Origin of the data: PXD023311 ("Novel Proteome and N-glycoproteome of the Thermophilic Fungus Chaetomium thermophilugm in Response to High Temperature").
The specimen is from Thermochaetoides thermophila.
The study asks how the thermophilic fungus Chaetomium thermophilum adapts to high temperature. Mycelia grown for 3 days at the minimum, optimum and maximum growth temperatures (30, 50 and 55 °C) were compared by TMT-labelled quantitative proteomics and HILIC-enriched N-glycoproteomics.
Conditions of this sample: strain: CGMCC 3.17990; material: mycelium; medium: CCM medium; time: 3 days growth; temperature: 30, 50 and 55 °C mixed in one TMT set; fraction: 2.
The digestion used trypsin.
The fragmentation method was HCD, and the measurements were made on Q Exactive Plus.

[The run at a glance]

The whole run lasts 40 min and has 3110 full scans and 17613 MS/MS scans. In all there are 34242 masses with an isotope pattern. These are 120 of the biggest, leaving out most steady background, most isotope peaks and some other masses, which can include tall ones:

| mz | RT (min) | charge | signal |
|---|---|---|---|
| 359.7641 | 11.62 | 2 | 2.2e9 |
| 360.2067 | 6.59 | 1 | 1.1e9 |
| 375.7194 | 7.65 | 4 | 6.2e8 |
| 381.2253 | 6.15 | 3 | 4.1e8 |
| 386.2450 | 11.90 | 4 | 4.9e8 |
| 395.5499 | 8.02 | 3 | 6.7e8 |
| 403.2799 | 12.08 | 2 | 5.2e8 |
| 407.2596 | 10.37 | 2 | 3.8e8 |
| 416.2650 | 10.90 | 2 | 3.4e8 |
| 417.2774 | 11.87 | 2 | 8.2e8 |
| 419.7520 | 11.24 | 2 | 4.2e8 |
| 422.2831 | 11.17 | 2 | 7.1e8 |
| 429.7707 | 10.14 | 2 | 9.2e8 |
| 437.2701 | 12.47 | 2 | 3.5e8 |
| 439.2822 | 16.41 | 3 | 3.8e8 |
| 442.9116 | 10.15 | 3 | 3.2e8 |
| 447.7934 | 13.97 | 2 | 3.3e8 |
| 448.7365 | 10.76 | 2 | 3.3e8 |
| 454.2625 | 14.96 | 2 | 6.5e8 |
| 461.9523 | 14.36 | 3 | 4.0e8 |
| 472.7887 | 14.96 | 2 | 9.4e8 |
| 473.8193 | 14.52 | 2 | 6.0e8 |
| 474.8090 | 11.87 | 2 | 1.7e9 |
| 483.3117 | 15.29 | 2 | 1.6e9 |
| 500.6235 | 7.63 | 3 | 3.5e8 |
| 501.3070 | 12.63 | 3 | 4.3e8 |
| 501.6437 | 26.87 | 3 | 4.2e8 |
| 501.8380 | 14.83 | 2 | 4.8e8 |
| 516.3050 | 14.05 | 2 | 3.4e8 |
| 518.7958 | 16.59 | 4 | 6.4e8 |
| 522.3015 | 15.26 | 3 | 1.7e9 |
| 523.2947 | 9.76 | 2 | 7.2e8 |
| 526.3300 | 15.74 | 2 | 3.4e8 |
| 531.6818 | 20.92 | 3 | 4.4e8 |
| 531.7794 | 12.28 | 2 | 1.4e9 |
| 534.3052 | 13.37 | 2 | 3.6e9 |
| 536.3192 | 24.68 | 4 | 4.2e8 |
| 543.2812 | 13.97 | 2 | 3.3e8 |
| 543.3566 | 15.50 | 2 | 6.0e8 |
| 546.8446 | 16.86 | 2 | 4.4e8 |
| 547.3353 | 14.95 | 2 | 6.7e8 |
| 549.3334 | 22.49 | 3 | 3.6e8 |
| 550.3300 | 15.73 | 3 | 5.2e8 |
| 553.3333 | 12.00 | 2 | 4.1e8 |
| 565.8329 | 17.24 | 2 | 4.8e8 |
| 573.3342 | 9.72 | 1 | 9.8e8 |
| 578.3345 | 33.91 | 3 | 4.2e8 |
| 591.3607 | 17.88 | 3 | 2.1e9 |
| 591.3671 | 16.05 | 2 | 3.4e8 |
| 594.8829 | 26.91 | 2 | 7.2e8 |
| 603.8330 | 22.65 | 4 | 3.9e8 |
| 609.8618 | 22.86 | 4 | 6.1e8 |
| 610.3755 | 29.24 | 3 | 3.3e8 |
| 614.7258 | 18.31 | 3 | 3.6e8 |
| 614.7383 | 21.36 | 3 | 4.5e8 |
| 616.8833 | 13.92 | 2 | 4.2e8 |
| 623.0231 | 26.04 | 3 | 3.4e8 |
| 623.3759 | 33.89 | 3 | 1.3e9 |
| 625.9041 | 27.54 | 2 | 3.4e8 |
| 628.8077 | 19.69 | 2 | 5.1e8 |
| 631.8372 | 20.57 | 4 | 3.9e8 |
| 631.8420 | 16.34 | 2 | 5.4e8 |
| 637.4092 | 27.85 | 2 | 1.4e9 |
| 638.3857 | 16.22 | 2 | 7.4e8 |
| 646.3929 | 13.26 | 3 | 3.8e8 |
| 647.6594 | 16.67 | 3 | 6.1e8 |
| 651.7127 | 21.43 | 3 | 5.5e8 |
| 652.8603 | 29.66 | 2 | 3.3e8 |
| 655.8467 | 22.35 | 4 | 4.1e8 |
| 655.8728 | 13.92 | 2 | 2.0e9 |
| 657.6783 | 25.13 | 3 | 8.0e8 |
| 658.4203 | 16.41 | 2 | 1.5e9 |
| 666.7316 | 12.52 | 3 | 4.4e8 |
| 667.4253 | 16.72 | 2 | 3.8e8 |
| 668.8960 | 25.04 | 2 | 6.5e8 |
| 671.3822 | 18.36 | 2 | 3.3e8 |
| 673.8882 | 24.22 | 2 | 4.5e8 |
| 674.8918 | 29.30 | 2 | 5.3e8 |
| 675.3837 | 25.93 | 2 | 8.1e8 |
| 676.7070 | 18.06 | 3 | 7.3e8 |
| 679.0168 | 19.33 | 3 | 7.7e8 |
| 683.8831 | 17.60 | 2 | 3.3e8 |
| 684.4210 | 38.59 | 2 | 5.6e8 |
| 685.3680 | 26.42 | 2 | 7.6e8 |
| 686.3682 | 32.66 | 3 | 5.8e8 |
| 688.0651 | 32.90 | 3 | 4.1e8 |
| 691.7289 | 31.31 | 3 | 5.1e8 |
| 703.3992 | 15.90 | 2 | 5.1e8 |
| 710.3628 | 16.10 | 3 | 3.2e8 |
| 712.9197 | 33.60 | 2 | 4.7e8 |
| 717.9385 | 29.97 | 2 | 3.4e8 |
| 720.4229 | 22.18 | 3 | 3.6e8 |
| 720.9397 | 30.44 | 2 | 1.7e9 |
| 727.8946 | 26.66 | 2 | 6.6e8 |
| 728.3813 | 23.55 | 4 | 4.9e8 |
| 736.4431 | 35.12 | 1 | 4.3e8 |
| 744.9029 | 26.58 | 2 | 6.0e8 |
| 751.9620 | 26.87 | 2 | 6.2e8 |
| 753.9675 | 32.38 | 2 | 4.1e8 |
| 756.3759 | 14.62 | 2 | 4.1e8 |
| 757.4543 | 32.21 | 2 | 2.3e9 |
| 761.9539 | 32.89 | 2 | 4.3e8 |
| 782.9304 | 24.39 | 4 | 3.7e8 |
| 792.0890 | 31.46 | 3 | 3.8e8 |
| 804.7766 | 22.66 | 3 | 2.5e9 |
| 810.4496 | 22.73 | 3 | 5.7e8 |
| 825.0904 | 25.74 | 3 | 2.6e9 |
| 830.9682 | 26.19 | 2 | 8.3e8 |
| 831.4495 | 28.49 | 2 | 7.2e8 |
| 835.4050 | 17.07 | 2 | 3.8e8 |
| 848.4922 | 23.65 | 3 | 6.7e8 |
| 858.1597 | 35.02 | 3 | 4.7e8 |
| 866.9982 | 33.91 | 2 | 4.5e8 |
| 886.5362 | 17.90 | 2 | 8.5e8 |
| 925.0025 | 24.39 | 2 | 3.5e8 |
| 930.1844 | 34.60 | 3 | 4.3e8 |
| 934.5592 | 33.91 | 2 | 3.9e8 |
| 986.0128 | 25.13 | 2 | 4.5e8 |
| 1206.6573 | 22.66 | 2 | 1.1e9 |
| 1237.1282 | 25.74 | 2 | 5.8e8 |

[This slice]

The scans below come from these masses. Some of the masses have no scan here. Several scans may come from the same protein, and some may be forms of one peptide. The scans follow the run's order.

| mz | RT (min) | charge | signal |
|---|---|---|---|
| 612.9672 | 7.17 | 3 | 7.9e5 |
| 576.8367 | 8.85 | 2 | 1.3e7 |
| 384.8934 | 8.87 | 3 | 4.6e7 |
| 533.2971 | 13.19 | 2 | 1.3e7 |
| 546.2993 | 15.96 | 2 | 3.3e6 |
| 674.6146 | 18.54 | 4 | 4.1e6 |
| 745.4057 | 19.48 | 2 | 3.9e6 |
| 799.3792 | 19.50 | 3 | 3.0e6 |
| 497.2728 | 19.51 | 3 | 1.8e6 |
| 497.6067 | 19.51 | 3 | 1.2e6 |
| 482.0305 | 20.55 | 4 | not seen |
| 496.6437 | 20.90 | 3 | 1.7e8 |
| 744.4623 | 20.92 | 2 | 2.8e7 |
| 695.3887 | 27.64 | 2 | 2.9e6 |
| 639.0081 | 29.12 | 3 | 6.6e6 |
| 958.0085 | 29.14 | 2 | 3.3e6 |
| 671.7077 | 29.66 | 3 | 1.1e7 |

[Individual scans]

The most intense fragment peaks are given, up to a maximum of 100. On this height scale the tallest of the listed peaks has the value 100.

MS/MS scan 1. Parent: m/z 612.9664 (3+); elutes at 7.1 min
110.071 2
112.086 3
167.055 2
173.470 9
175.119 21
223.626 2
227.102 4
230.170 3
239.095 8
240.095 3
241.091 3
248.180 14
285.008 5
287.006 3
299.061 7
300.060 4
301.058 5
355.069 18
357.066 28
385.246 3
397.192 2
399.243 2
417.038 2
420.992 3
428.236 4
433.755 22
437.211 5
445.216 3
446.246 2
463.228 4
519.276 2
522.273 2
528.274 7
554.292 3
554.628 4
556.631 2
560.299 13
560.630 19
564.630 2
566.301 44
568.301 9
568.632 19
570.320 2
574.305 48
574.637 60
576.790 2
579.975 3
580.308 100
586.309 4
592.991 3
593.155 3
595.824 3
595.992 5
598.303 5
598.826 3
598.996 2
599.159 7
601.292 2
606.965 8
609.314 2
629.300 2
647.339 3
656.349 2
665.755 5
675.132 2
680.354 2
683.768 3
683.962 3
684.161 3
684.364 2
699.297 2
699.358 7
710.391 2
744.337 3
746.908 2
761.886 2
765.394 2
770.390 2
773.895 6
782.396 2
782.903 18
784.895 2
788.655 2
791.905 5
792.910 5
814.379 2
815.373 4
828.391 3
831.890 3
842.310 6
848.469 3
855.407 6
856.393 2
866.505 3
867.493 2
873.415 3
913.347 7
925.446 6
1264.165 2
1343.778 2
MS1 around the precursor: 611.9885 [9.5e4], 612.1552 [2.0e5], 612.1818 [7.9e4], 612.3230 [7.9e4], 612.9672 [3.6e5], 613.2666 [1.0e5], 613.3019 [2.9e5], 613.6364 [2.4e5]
Fragment ions: nothing assigned
Candidates: none found

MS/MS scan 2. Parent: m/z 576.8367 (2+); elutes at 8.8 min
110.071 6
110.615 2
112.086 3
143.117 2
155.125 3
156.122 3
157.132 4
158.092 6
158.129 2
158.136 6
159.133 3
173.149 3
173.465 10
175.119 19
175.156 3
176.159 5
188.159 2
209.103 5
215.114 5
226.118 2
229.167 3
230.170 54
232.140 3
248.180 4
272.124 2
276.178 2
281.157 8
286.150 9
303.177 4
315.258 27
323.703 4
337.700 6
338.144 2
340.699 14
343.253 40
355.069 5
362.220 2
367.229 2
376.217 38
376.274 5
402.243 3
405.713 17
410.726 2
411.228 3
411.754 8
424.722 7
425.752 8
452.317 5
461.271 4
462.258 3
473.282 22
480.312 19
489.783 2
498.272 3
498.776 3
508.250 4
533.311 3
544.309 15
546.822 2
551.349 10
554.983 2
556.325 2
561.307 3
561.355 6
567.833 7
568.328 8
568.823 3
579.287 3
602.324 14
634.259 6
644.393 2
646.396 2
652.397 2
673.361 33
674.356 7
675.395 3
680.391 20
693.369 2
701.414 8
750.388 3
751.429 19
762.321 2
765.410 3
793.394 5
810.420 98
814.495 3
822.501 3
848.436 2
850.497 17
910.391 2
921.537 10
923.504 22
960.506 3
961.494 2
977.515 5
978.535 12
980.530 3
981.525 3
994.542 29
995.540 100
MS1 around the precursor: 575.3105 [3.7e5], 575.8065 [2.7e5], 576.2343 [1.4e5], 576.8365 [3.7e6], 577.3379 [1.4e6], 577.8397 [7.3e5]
Fragment ions:
- 175.12: y1
- 232.14: y2
- 303.18: y3
- 402.24: y4
- 473.28: y5
- 602.32: y6
- 673.36: y7
- 810.42: y8
- 405.71: y8²⁺
- 343.25: b1
- 480.31: b2
- 551.35: b3
- 680.39: b4
- 340.70: b4²⁺
- 751.43: b5
- 376.22: b5²⁺
- 850.50: b6
- 425.75: b6²⁺
- 921.54: b7
- 461.27: b7²⁺
- 489.78: b8²⁺
- 158.09: y1-NH3
- 215.11: y2-NH3
- 286.15: y3-NH3
- 793.39: y8-NH3
- 315.26: a1
- 452.32: a2
- 652.40: a4
- 822.50: a6
- 567.83: precursor-H2O²⁺
- 568.33: precursor-NH3²⁺
- 209.10: int. HA
- 272.12: int. AEA
- 338.14: int. HAE
- 110.07: immonium H
- 112.09: immonium R-NH3
- 230.17: intact tag
Candidates:
1. [TMT6plex]-IHAEAVAGR	99%
Protein: 3-isopropylmalate dehydratase (CTHT_0030240, G0S3Q4, Chaetomium thermophilum)

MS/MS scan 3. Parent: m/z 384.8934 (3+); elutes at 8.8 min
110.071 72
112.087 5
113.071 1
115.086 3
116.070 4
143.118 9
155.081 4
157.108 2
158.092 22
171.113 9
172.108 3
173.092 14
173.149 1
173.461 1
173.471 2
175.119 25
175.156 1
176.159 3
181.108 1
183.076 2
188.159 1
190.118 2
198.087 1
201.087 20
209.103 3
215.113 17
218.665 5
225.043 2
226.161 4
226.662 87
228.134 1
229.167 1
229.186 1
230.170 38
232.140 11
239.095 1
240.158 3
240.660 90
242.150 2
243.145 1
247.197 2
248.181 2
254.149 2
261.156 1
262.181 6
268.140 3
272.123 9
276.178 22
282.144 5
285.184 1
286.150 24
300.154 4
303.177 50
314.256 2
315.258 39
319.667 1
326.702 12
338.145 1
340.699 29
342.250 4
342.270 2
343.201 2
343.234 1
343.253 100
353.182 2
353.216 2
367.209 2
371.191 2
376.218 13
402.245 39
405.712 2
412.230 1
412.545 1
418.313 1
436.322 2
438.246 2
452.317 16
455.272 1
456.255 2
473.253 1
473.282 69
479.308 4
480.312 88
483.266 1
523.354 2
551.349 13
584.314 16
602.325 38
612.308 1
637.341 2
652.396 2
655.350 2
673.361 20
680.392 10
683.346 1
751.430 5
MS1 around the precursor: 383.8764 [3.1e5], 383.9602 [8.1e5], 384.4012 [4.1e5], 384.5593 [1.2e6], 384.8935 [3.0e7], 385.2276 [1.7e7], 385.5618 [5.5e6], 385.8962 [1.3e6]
Same neutral mass as scan 2, at another charge and at about the same time. The peaks in common include that scan's y1, y2, y3, y4, y5, y6, y7 and y8²⁺.
Fragment ions:
- 175.12: y1
- 232.14: y2
- 303.18: y3
- 402.25: y4
- 473.28: y5
- 602.33: y6
- 673.36: y7
- 405.71: y8²⁺
- 343.25: b1
- 480.31: b2
- 240.66: b2²⁺
- 551.35: b3
- 276.18: b3²⁺
- 680.39: b4
- 340.70: b4²⁺
- 751.43: b5
- 376.22: b5²⁺
- 157.11: y1-H2O
- 158.09: y1-NH3
- 215.11: y2-NH3
- 286.15: y3-NH3
- 456.26: y5-NH3
- 584.31: y6-H2O
- 655.35: y7-H2O
- 367.21: b5-H2O²⁺
- 315.26: a1
- 452.32: a2
- 523.35: a3
- 652.40: a4
- 143.12: int. AV-CO
- 171.11: int. AV
- 173.09: int. AE-CO
- 181.11: int. HA-CO
- 183.08: int. AE-H2O
- 201.09: int. AE
- 209.10: int. HA
- 228.13: int. VAG
- 242.15: int. AVA
- 272.12: int. AEA
- 282.14: int. EAV-H2O
- 300.15: int. EAV
- 338.15: int. HAE
- 371.19: int. AEAV
- 110.07: immonium H
- 112.09: immonium R-NH3
- 230.17: intact tag
Candidates:
1. [TMT6plex]-IHAEAVAGR	99%
Protein: 3-isopropylmalate dehydratase (CTHT_0030240, G0S3Q4, Chaetomium thermophilum)

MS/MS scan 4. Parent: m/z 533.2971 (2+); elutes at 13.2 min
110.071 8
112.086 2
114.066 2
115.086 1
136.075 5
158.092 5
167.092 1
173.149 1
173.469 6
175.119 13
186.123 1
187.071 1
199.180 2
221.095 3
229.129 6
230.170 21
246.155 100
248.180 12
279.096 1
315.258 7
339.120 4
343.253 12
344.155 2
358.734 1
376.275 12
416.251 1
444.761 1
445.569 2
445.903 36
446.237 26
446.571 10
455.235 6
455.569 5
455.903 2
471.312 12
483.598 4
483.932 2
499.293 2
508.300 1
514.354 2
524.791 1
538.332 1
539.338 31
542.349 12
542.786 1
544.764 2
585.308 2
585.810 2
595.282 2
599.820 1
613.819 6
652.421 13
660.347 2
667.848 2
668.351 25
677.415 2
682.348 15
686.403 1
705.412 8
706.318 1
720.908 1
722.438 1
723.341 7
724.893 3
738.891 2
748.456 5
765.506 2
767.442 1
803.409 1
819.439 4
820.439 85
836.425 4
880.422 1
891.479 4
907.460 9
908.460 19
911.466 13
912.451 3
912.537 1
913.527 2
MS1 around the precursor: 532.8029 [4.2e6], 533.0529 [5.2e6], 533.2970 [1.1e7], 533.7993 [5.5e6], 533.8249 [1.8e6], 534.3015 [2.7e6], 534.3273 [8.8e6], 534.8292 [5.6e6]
Fragment ions:
- 175.12: y1
- 246.16: y2
- 595.28: y5
- 723.34: y6
- 343.25: b1
- 471.31: b2
- 542.35: b3
- 705.41: b4
- 820.44: b5
- 891.48: b6
- 158.09: y1-NH3
- 229.13: y2-NH3
- 344.16: y3-NH3
- 706.32: y6-NH3
- 803.41: b5-NH3
- 315.26: a1
- 514.35: a3
- 677.42: a4
- 187.07: int. DA
- 279.10: int. YD
- 112.09: immonium R-NH3
- 136.08: immonium Y
- 230.17: intact tag
Candidates:
1. [TMT6plex]-IQAYDAR	99%
Protein: Pumilio domain-containing protein (CTHT_0002090, G0RZ87, Chaetomium thermophilum)

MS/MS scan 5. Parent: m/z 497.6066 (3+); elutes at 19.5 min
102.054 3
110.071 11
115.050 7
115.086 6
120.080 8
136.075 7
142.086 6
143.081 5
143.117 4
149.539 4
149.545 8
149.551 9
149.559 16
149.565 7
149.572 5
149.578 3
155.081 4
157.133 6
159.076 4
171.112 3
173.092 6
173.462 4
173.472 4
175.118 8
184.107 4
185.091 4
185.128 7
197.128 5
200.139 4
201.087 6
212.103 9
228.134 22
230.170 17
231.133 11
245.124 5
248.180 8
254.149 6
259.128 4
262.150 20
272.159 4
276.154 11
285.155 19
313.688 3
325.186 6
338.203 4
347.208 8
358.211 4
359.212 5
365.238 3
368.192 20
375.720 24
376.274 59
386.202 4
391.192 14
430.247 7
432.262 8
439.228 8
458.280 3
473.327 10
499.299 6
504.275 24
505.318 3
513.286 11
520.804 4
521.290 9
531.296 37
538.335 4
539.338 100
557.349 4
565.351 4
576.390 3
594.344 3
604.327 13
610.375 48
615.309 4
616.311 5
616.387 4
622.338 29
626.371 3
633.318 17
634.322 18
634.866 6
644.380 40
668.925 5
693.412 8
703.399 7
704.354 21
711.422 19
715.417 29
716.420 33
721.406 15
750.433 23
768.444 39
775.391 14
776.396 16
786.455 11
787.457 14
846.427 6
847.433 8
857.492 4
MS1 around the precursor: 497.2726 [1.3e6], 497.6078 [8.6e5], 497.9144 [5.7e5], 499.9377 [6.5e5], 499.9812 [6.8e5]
Fragment ions:
- 175.12: y1
- 262.15: y2
- 391.19: y3
- 504.28: y4
- 633.32: y5
- 704.35: y6
- 775.39: y7
- 846.43: y8
- 359.21: b1
- 430.25: b2
- 531.30: b3
- 644.38: b4
- 715.42: b5
- 786.46: b6
- 857.49: b7
- 245.12: y2-NH3
- 615.31: y5-H2O
- 513.29: b3-H2O
- 626.37: b4-H2O
- 768.44: b6-H2O
- 616.39: a4
- 102.05: immonium E
- 230.17: intact tag
- 616.31: y5-H2O M+1
- 634.32: y5 M+1
- 716.42: b5 M+1
- 776.40: y7 M+1
- 787.46: b6 M+1
- 847.43: y8 M+1
Candidates:
1. [TMT6plex]-EATLAAAEIESR isolated at M+1	99%
Protein: RNA helicase (CTHT_0009560, G0S0C8, Chaetomium thermophilum)

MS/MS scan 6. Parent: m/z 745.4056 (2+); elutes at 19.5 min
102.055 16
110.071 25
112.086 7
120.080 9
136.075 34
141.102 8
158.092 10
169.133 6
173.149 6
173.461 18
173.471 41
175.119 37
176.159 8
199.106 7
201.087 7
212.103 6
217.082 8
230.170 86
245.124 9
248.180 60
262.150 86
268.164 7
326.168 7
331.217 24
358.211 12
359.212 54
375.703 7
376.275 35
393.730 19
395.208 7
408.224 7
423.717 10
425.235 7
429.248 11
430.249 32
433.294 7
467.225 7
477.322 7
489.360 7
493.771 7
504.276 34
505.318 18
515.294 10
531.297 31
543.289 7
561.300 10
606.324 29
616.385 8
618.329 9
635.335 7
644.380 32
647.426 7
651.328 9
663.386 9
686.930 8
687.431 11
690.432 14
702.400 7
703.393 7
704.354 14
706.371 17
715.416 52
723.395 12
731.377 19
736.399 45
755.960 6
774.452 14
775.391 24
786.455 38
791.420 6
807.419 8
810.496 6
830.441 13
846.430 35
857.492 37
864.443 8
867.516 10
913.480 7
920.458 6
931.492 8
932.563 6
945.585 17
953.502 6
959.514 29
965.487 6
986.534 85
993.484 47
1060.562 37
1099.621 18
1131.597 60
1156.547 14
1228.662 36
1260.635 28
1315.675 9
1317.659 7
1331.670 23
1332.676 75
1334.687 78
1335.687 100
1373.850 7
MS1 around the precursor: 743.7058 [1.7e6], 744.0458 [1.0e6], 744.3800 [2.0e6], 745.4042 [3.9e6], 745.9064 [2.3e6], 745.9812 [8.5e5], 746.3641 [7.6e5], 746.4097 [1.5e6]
Fragment ions:
- 175.12: y1
- 262.15: y2
- 504.28: y4
- 704.35: y6
- 775.39: y7
- 846.43: y8
- 423.72: y8²⁺
- 959.51: y9
- 1060.56: y10
- 1131.60: y11
- 359.21: b1
- 430.25: b2
- 531.30: b3
- 644.38: b4
- 715.42: b5
- 786.46: b6
- 857.49: b7
- 986.53: b8
- 1099.62: b9
- 1228.66: b10
- 158.09: y1-NH3
- 245.12: y2-NH3
- 331.22: a1
- 616.39: a4
- 736.40: precursor-H2O²⁺
- 201.09: int. AE
- 217.08: int. ES
- 102.06: immonium E
- 112.09: immonium R-NH3
- 230.17: intact tag
Candidates:
1. [TMT6plex]-EATLAAAEIESR	99%
Protein: RNA helicase (CTHT_0009560, G0S0C8, Chaetomium thermophilum)

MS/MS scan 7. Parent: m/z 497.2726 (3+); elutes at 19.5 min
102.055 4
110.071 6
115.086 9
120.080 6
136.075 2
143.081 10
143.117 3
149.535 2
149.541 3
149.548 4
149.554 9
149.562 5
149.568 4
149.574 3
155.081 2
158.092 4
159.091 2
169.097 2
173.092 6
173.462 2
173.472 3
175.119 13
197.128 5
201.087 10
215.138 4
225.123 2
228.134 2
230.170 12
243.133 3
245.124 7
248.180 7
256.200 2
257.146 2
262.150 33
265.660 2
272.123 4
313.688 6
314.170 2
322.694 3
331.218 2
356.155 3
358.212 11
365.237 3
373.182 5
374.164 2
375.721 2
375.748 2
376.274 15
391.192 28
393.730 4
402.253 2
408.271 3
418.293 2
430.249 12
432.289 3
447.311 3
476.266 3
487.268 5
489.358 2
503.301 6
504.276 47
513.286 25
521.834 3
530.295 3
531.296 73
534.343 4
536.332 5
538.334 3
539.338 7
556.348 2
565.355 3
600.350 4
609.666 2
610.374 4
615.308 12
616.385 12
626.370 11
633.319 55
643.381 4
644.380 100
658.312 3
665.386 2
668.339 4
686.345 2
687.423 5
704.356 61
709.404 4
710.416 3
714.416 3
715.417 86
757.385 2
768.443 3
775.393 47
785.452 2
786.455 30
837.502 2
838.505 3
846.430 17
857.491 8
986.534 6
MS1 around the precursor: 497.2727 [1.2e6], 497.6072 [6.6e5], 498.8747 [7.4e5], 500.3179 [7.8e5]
The same neutral mass as scan 6, in a different charge state and at about the same time. The peaks in common include scan 6's b7, b8, y1, y2, y4, y6, y7 and y8.
Fragment ions:
- 175.12: y1
- 262.15: y2
- 391.19: y3
- 504.28: y4
- 633.32: y5
- 704.36: y6
- 775.39: y7
- 846.43: y8
- 430.25: b2
- 531.30: b3
- 644.38: b4
- 715.42: b5
- 786.46: b6
- 857.49: b7
- 986.53: b8
- 158.09: y1-NH3
- 245.12: y2-NH3
- 373.18: y3-H2O
- 374.16: y3-NH3
- 615.31: y5-H2O
- 686.35: y6-H2O
- 757.39: y7-H2O
- 513.29: b3-H2O
- 626.37: b4-H2O
- 768.44: b6-H2O
- 331.22: a1
- 402.25: a2
- 503.30: a3
- 616.39: a4
- 687.42: a5
- 115.09: int. AA-CO
- 143.08: int. AA
- 155.08: int. AT-H2O
- 173.09: int. AT
- 197.13: int. TL-H2O
- 201.09: int. AE
- 215.14: int. TL
- 225.12: int. EI-H2O
- 243.13: int. EI
- 272.12: int. AAE
- 314.17: int. AEI
- 102.06: immonium E
- 230.17: intact tag
Candidates:
1. [TMT6plex]-EATLAAAEIESR	99%
Protein: RNA helicase (CTHT_0009560, G0S0C8, Chaetomium thermophilum)

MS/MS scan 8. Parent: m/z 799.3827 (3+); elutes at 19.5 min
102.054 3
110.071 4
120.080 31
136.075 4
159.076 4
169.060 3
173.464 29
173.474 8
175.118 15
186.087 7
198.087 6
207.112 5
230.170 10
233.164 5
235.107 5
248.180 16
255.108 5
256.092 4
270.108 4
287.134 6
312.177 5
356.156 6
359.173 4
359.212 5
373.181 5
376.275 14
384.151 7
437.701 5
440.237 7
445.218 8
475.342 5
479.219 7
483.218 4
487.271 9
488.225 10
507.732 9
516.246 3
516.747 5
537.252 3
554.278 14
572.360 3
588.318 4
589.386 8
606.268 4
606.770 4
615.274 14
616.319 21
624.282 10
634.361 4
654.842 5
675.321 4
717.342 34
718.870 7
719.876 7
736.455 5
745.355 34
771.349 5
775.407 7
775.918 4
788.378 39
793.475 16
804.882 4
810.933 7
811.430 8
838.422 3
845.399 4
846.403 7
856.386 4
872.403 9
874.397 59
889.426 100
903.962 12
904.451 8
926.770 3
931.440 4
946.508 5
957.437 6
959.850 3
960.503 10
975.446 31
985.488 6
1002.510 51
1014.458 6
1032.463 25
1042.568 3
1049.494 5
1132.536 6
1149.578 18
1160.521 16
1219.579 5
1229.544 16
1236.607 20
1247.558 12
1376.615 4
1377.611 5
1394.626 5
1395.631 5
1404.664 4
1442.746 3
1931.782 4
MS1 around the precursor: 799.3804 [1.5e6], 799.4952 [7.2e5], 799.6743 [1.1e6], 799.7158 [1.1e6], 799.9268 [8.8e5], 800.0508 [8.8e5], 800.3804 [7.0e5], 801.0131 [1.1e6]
Fragment ions:
- 175.12: y1
- 312.18: y2
- 440.24: y3
- 554.28: y4
- 717.34: y5
- 359.17: y5²⁺
- 788.38: y6
- 889.43: y7
- 445.22: y7²⁺
- 1002.51: y8
- 1149.58: y9
- 1236.61: y10
- 359.21: b1
- 487.27: b2
- 616.32: b3
- 745.36: b4
- 874.40: b5
- 975.45: b6
- 1032.46: b7
- 1160.52: b8
- 1247.56: b9
- 1394.63: b10
- 537.25: y4-NH3
- 771.35: y6-NH3
- 872.40: y7-NH3
- 985.49: y8-NH3
- 1219.58: y10-NH3
- 1404.66: y12-NH3
- 856.39: b5-H2O
- 957.44: b6-H2O
- 1014.46: b7-H2O
- 1229.54: b9-H2O
- 1376.62: b10-H2O
- 588.32: a3
- 846.40: a5
- 1132.54: a8
- 159.08: int. TG
- 186.09: int. GQ
- 207.11: int. SF-CO
- 235.11: int. SF
- 287.13: int. TGQ
- 102.05: immonium E
- 110.07: immonium H
- 120.08: immonium F
- 136.08: immonium Y
- 230.17: intact tag
- 1377.61: b10-H2O M+1
- 1395.63: b10 M+1
Candidates:
1. [TMT6plex]-EQEEETGQSFITAYNQHR	99%
Protein: Interferon-related developmental regulator N-terminal domain-containing protein (CTHT_0062730, G0SE74, Chaetomium thermophilum)

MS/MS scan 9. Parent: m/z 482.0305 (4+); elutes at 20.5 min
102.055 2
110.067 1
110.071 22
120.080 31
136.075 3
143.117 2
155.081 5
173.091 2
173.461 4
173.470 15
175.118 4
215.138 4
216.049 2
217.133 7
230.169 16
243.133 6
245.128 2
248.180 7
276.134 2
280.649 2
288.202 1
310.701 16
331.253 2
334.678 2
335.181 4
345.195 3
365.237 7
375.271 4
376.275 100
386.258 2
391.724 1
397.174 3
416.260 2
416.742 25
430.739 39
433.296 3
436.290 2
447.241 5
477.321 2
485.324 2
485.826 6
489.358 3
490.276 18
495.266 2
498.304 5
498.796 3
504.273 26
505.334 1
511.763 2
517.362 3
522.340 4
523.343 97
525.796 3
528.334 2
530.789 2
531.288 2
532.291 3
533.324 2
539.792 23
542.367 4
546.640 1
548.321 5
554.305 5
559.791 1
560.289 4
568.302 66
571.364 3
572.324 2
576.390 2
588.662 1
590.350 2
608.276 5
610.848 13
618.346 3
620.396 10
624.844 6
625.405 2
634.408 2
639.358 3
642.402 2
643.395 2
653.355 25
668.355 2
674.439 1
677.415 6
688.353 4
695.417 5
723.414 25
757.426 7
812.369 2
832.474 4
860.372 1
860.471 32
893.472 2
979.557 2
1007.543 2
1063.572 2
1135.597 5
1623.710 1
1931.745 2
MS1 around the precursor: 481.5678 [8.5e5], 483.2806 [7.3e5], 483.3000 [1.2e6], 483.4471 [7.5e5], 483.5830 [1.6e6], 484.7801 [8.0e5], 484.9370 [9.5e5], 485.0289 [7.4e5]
Fragment ions:
- 376.28: y1
- 523.34: y2
- 620.40: y3
- 310.70: y3²⁺
- 677.42: y4
- 243.13: b2
- 498.30: b4
- 723.41: b6
- 860.47: b7
- 430.74: b7²⁺
- 1007.54: b8
- 504.27: b8²⁺
- 539.79: b9²⁺
- 1135.60: b10
- 568.30: b10²⁺
- 624.84: b11²⁺
- 653.36: b12²⁺
- 505.33: y2-H2O
- 495.27: b8-H2O²⁺
- 530.79: b9-H2O²⁺
- 559.79: b10-NH3²⁺
- 215.14: a2
- 695.42: a6
- 832.47: a7
- 155.08: int. GP
- 217.13: int. PF-CO
- 245.13: int. PF
- 276.13: int. FAG
- 102.06: immonium E
- 110.07: immonium H
- 120.08: immonium F
- 230.17: intact tag
- 531.29: b9-H2O²⁺ M+1
Candidates:
1. LEVRPQHFAGLGPFK[TMT6plex]	99%
Protein: C2H2-type domain-containing protein (CTHT_0063690, G0SEG7, Chaetomium thermophilum)

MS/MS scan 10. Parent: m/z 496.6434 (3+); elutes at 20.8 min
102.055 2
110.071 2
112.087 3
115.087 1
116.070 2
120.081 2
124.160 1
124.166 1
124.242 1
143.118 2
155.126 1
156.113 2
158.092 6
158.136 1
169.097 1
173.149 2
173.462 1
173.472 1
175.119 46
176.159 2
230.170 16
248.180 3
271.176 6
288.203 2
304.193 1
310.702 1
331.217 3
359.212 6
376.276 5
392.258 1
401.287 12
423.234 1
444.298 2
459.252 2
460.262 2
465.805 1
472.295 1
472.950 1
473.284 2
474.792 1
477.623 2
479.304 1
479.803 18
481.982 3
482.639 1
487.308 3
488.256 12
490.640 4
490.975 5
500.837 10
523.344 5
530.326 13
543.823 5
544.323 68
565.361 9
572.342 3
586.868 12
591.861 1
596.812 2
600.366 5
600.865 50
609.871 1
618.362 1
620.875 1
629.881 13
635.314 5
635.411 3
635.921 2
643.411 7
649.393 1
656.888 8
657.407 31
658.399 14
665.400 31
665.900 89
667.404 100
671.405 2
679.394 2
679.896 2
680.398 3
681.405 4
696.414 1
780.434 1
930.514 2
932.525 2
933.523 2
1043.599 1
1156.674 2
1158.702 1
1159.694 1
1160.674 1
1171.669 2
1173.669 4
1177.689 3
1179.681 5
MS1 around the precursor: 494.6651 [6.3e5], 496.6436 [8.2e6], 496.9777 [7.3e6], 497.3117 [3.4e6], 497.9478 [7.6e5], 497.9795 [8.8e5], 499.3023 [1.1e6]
Fragment ions:
- 175.12: y1
- 288.20: y2
- 401.29: y3
- 530.33: y4
- 444.30: y5²⁺
- 500.84: y6²⁺
- 565.36: y7²⁺
- 359.21: b1
- 488.26: b2
- 479.80: b4²⁺
- 544.32: b5²⁺
- 600.87: b6²⁺
- 657.41: b7²⁺
- 158.09: y1-NH3
- 271.18: y2-NH3
- 591.86: b6-H2O²⁺
- 331.22: a1
- 460.26: a2
- 490.64: precursor-H2O³⁺
- 487.31: int. K[TMT6plex]E
- 102.06: immonium E
- 112.09: immonium R-NH3
- 230.17: intact tag
- 490.98: precursor-H2O³⁺ M+1
Candidates:
1. [TMT6plex]-EEIK[TMT6plex]EILR	99%
Protein: C2H2-type domain-containing protein (CTHT_0063690, G0SEG7, Chaetomium thermophilum)

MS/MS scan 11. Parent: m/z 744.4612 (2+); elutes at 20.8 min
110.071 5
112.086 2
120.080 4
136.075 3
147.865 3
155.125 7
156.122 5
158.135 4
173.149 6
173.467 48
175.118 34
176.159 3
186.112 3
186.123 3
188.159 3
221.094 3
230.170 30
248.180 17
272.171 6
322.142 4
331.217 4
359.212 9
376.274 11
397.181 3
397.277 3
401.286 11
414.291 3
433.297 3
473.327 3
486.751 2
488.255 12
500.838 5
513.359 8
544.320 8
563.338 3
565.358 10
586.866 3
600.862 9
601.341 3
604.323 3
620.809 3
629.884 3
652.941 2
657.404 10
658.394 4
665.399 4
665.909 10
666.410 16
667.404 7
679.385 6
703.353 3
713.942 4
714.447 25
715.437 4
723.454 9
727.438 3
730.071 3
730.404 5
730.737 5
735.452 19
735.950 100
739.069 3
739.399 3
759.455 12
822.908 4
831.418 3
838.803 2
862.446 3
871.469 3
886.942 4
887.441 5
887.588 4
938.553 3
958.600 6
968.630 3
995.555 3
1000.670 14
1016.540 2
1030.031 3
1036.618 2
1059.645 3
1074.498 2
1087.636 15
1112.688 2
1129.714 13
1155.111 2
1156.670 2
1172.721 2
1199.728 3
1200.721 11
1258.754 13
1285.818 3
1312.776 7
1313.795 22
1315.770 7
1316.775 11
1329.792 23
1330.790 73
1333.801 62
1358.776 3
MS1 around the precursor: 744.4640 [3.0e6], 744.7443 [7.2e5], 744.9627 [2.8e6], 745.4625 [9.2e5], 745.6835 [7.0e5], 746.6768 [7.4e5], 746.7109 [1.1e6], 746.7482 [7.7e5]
Same neutral mass as scan 10, in a different charge state and at about the same time. Recurring here: scan 10's b2, b5²⁺, b6²⁺, b7²⁺, y1, y3, y6²⁺ and y7²⁺.
Fragment ions:
- 175.12: y1
- 401.29: y3
- 887.59: y5
- 1000.67: y6
- 500.84: y6²⁺
- 1129.71: y7
- 565.36: y7²⁺
- 359.21: b1
- 488.26: b2
- 601.34: b3
- 958.60: b4
- 1087.64: b5
- 544.32: b5²⁺
- 1200.72: b6
- 600.86: b6²⁺
- 1313.80: b7
- 657.40: b7²⁺
- 1112.69: y7-NH3
- 331.22: a1
- 1059.65: a5
- 1172.72: a6
- 1285.82: a7
- 735.45: precursor-H2O²⁺
- 735.95: precursor-NH3²⁺
- 112.09: immonium R-NH3
- 230.17: intact tag
Candidates:
1. [TMT6plex]-EEIK[TMT6plex]EILR	99%
Protein: C2H2-type domain-containing protein (CTHT_0063690, G0SEG7, Chaetomium thermophilum)

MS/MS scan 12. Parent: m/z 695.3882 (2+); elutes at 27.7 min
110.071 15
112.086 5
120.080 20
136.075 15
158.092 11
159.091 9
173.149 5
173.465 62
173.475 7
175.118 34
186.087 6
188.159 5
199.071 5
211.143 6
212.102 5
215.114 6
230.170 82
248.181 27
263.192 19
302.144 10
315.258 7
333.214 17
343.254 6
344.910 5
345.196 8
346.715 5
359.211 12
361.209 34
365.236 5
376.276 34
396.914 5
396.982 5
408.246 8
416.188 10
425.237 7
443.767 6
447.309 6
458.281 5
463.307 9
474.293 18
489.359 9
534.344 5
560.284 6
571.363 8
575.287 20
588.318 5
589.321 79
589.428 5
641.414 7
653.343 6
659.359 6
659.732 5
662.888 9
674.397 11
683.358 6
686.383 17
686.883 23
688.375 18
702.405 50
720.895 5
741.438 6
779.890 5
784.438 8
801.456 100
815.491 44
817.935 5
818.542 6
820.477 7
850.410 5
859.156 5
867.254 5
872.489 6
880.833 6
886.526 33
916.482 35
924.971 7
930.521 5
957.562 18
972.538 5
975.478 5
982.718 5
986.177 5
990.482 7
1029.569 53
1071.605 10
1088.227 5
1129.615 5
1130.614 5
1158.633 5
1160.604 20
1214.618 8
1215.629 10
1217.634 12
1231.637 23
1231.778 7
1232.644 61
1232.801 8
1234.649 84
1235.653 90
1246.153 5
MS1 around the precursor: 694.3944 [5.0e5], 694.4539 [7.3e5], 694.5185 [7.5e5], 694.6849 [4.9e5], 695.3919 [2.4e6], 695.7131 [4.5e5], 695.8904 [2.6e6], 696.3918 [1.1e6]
Fragment ions:
- 175.12: y1
- 575.29: y6
- 688.38: y7
- 801.46: y8
- 916.48: y9
- 1029.57: y10
- 361.21: b1
- 474.29: b2
- 589.32: b3
- 702.41: b4
- 815.49: b5
- 886.53: b6
- 957.56: b7
- 1071.61: b8
- 1158.63: b9
- 158.09: y1-NH3
- 215.11: y2-NH3
- 302.14: y3-NH3
- 416.19: y4-NH3
- 333.21: a1
- 686.38: precursor-H2O²⁺
- 186.09: int. AN
- 112.09: immonium R-NH3
- 230.17: intact tag
- 686.88: precursor-H2O²⁺ M+1
Candidates:
1. [TMT6plex]-MIDLLAANSGR	99%
Protein: RNA helicase (CTHT_0009560, G0S0C8, Chaetomium thermophilum)

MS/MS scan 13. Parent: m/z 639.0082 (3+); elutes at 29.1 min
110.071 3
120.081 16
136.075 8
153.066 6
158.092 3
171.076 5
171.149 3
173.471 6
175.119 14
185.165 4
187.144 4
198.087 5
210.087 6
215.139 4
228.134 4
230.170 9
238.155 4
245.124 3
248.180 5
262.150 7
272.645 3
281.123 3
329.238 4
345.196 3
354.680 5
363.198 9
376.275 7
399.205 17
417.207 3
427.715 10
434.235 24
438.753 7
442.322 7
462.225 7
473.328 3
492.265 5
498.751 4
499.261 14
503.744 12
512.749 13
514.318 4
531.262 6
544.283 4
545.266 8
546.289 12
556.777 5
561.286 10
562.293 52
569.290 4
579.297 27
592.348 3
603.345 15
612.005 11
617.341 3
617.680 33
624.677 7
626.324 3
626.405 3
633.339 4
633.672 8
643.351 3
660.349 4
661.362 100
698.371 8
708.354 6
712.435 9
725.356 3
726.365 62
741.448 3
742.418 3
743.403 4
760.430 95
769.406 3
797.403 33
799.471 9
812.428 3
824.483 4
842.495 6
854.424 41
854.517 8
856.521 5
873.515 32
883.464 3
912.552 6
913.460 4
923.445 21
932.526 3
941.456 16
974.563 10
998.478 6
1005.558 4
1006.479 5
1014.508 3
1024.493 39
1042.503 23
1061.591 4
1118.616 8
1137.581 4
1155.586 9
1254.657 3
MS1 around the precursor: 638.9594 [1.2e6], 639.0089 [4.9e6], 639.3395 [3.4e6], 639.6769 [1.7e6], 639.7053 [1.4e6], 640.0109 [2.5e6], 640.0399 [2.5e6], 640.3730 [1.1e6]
Fragment ions:
- 175.12: y1
- 262.15: y2
- 363.20: y3
- 434.24: y4
- 562.29: y5
- 661.36: y6
- 760.43: y7
- 873.52: y8
- 974.56: y9
- 1061.59: y10
- 1118.62: y11
- 345.20: b1
- 492.27: b2
- 579.30: b3
- 726.37: b4
- 797.40: b5
- 854.42: b6
- 941.46: b7
- 1042.50: b8
- 1155.59: b9
- 1254.66: b10
- 158.09: y1-NH3
- 245.12: y2-NH3
- 417.21: y4-NH3
- 544.28: y5-H2O
- 545.27: y5-NH3
- 272.65: y5-H2O²⁺
- 643.35: y6-H2O
- 742.42: y7-H2O
- 743.40: y7-NH3
- 660.35: y13-NH3²⁺
- 561.29: b3-H2O
- 708.35: b4-H2O
- 923.45: b7-H2O
- 1024.49: b8-H2O
- 1137.58: b9-H2O
- 698.37: a4
- 769.41: a5
- 913.46: a7
- 1014.51: a8
- 633.34: precursor-NH3³⁺
- 187.14: int. TL-CO
- 215.14: int. TL
- 228.13: int. VQ
- 120.08: immonium F
- 230.17: intact tag
- 633.67: precursor-NH3³⁺ M+1
Candidates:
1. [TMT6plex]-DFSFAGSTLVVQATSR	99%
Protein: C2H2-type domain-containing protein (CTHT_0063690, G0SEG7, Chaetomium thermophilum)

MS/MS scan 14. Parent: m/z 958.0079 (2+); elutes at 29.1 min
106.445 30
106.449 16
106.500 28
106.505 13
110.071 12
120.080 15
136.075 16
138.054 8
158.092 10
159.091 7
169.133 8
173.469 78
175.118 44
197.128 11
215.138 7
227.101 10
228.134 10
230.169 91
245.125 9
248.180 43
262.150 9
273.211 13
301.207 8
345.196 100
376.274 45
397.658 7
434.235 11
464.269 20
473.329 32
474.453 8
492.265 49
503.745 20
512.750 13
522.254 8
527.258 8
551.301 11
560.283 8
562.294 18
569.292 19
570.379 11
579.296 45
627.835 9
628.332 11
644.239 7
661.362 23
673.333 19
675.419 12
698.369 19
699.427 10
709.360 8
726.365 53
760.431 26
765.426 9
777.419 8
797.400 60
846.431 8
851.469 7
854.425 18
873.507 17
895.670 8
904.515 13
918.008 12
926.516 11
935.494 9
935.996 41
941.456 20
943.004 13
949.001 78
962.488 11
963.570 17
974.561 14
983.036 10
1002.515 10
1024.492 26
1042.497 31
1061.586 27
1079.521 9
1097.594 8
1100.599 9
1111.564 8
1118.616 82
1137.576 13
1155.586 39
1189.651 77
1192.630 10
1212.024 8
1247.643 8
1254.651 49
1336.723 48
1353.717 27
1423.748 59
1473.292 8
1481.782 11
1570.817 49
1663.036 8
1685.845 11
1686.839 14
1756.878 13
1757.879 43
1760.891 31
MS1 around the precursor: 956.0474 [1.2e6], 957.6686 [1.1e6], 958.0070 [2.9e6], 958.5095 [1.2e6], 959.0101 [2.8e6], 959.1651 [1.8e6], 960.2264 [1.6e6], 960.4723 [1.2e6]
The same neutral mass as scan 13, in a different charge state and at about the same time. Shared peaks include that scan's y4, y5, y6, y7, y8, y9, y10 and y11.
Fragment ions:
- 175.12: y1
- 262.15: y2
- 434.24: y4
- 562.29: y5
- 661.36: y6
- 760.43: y7
- 873.51: y8
- 974.56: y9
- 1061.59: y10
- 1118.62: y11
- 1189.65: y12
- 1336.72: y13
- 1423.75: y14
- 1570.82: y15
- 345.20: b1
- 492.27: b2
- 579.30: b3
- 726.37: b4
- 797.40: b5
- 854.43: b6
- 941.46: b7
- 1042.50: b8
- 1155.59: b9
- 1254.65: b10
- 1353.72: b11
- 1481.78: b12
- 158.09: y1-NH3
- 245.13: y2-NH3
- 1100.60: y11-H2O
- 1024.49: b8-H2O
- 1137.58: b9-H2O
- 464.27: a2
- 551.30: a3
- 698.37: a4
- 949.00: precursor-H2O²⁺
- 197.13: int. TL-H2O
- 215.14: int. TL
- 228.13: int. VQ
- 120.08: immonium F
- 230.17: intact tag
Candidates:
1. [TMT6plex]-DFSFAGSTLVVQATSR	99%
Protein: C2H2-type domain-containing protein (CTHT_0063690, G0SEG7, Chaetomium thermophilum)

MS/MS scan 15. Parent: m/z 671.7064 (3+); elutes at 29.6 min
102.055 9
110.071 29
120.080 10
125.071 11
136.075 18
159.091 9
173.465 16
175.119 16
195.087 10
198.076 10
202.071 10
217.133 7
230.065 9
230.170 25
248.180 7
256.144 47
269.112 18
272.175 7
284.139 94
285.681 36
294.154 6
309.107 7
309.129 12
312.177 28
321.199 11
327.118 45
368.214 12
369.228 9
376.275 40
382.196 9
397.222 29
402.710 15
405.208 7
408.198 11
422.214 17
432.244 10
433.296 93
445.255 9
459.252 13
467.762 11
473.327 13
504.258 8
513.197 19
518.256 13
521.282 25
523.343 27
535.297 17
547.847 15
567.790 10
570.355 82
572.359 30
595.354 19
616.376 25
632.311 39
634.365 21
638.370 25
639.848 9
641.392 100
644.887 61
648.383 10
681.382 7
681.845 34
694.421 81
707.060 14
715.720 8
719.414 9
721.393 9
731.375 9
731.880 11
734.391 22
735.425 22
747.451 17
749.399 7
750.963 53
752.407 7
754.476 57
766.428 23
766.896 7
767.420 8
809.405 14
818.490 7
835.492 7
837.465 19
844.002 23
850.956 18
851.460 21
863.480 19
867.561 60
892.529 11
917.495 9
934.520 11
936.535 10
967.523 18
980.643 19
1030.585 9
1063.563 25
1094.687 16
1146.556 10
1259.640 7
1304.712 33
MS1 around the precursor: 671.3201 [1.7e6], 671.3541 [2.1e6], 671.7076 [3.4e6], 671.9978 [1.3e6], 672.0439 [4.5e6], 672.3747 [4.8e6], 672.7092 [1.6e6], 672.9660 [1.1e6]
Fragment ions:
- 376.28: y1
- 523.34: y2
- 638.37: y3
- 766.43: y4
- 837.47: y5
- 639.85: y9²⁺
- 572.36: b4
- 735.43: b5
- 863.48: b6
- 934.52: b7
- 1063.56: b8
- 749.40: y4-NH3
- 917.50: b7-NH3
- 835.49: a6
- 102.06: immonium E
- 120.08: immonium F
- 136.08: immonium Y
- 230.17: intact tag
Candidates:
1. [TMT6plex]-TIAGYQAELAQDFK[TMT6plex]	90%
Protein: Structural maintenance of chromosomes protein (CTHT_0026200, G0S6B9, Chaetomium thermophilum)

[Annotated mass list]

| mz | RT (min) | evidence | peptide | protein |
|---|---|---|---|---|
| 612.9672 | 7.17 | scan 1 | unknown | - |
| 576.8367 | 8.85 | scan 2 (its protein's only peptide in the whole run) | [TMT6plex]-IHAEAVAGR | 3-isopropylmalate dehydratase (G0S3Q4) (rests on one peptide) |
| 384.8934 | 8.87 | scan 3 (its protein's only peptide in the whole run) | [TMT6plex]-IHAEAVAGR | 3-isopropylmalate dehydratase (G0S3Q4) (rests on one peptide) |
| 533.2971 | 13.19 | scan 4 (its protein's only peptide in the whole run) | [TMT6plex]-IQAYDAR | Pumilio domain-containing protein (G0RZ87) (rests on one peptide) |
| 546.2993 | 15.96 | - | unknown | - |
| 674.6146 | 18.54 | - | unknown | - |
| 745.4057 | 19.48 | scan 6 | [TMT6plex]-EATLAAAEIESR | RNA helicase (G0S0C8) |
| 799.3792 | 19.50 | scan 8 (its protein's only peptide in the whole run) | [TMT6plex]-EQEEETGQSFITAYNQHR | Interferon-related developmental regulator N-terminal domain-containing protein (G0SE74) (rests on one peptide) |
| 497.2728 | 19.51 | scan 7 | [TMT6plex]-EATLAAAEIESR | RNA helicase (G0S0C8) |
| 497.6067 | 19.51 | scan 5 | [TMT6plex]-EATLAAAEIESR isolated at M+1 | RNA helicase (G0S0C8) |
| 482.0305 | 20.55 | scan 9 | LEVRPQHFAGLGPFK[TMT6plex] | C2H2-type domain-containing protein (G0SEG7) |
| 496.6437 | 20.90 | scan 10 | [TMT6plex]-EEIK[TMT6plex]EILR | C2H2-type domain-containing protein (G0SEG7) |
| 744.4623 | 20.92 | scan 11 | [TMT6plex]-EEIK[TMT6plex]EILR | C2H2-type domain-containing protein (G0SEG7) |
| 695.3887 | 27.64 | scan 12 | [TMT6plex]-MIDLLAANSGR | RNA helicase (G0S0C8) |
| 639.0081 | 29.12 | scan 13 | [TMT6plex]-DFSFAGSTLVVQATSR | C2H2-type domain-containing protein (G0SEG7) |
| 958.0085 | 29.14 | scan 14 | [TMT6plex]-DFSFAGSTLVVQATSR | C2H2-type domain-containing protein (G0SEG7) |
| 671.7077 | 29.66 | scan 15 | [TMT6plex]-TIAGYQAELAQDFK[TMT6plex] | Structural maintenance of chromosomes protein (G0S6B9) |

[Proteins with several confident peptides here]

- Scans 5, 6, 7 and 12: 2 peptides of RNA helicase (CTHT_0009560, G0S0C8, Chaetomium thermophilum). These scans cover residues 711-721 and 1177-1188 of its 1198 residues.
- Scans 9, 10, 11, 13 and 14: 3 peptides of C2H2-type domain-containing protein (CTHT_0063690, G0SEG7, Chaetomium thermophilum). These scans cover residues 457-471 and 494-517 of its 545 residues.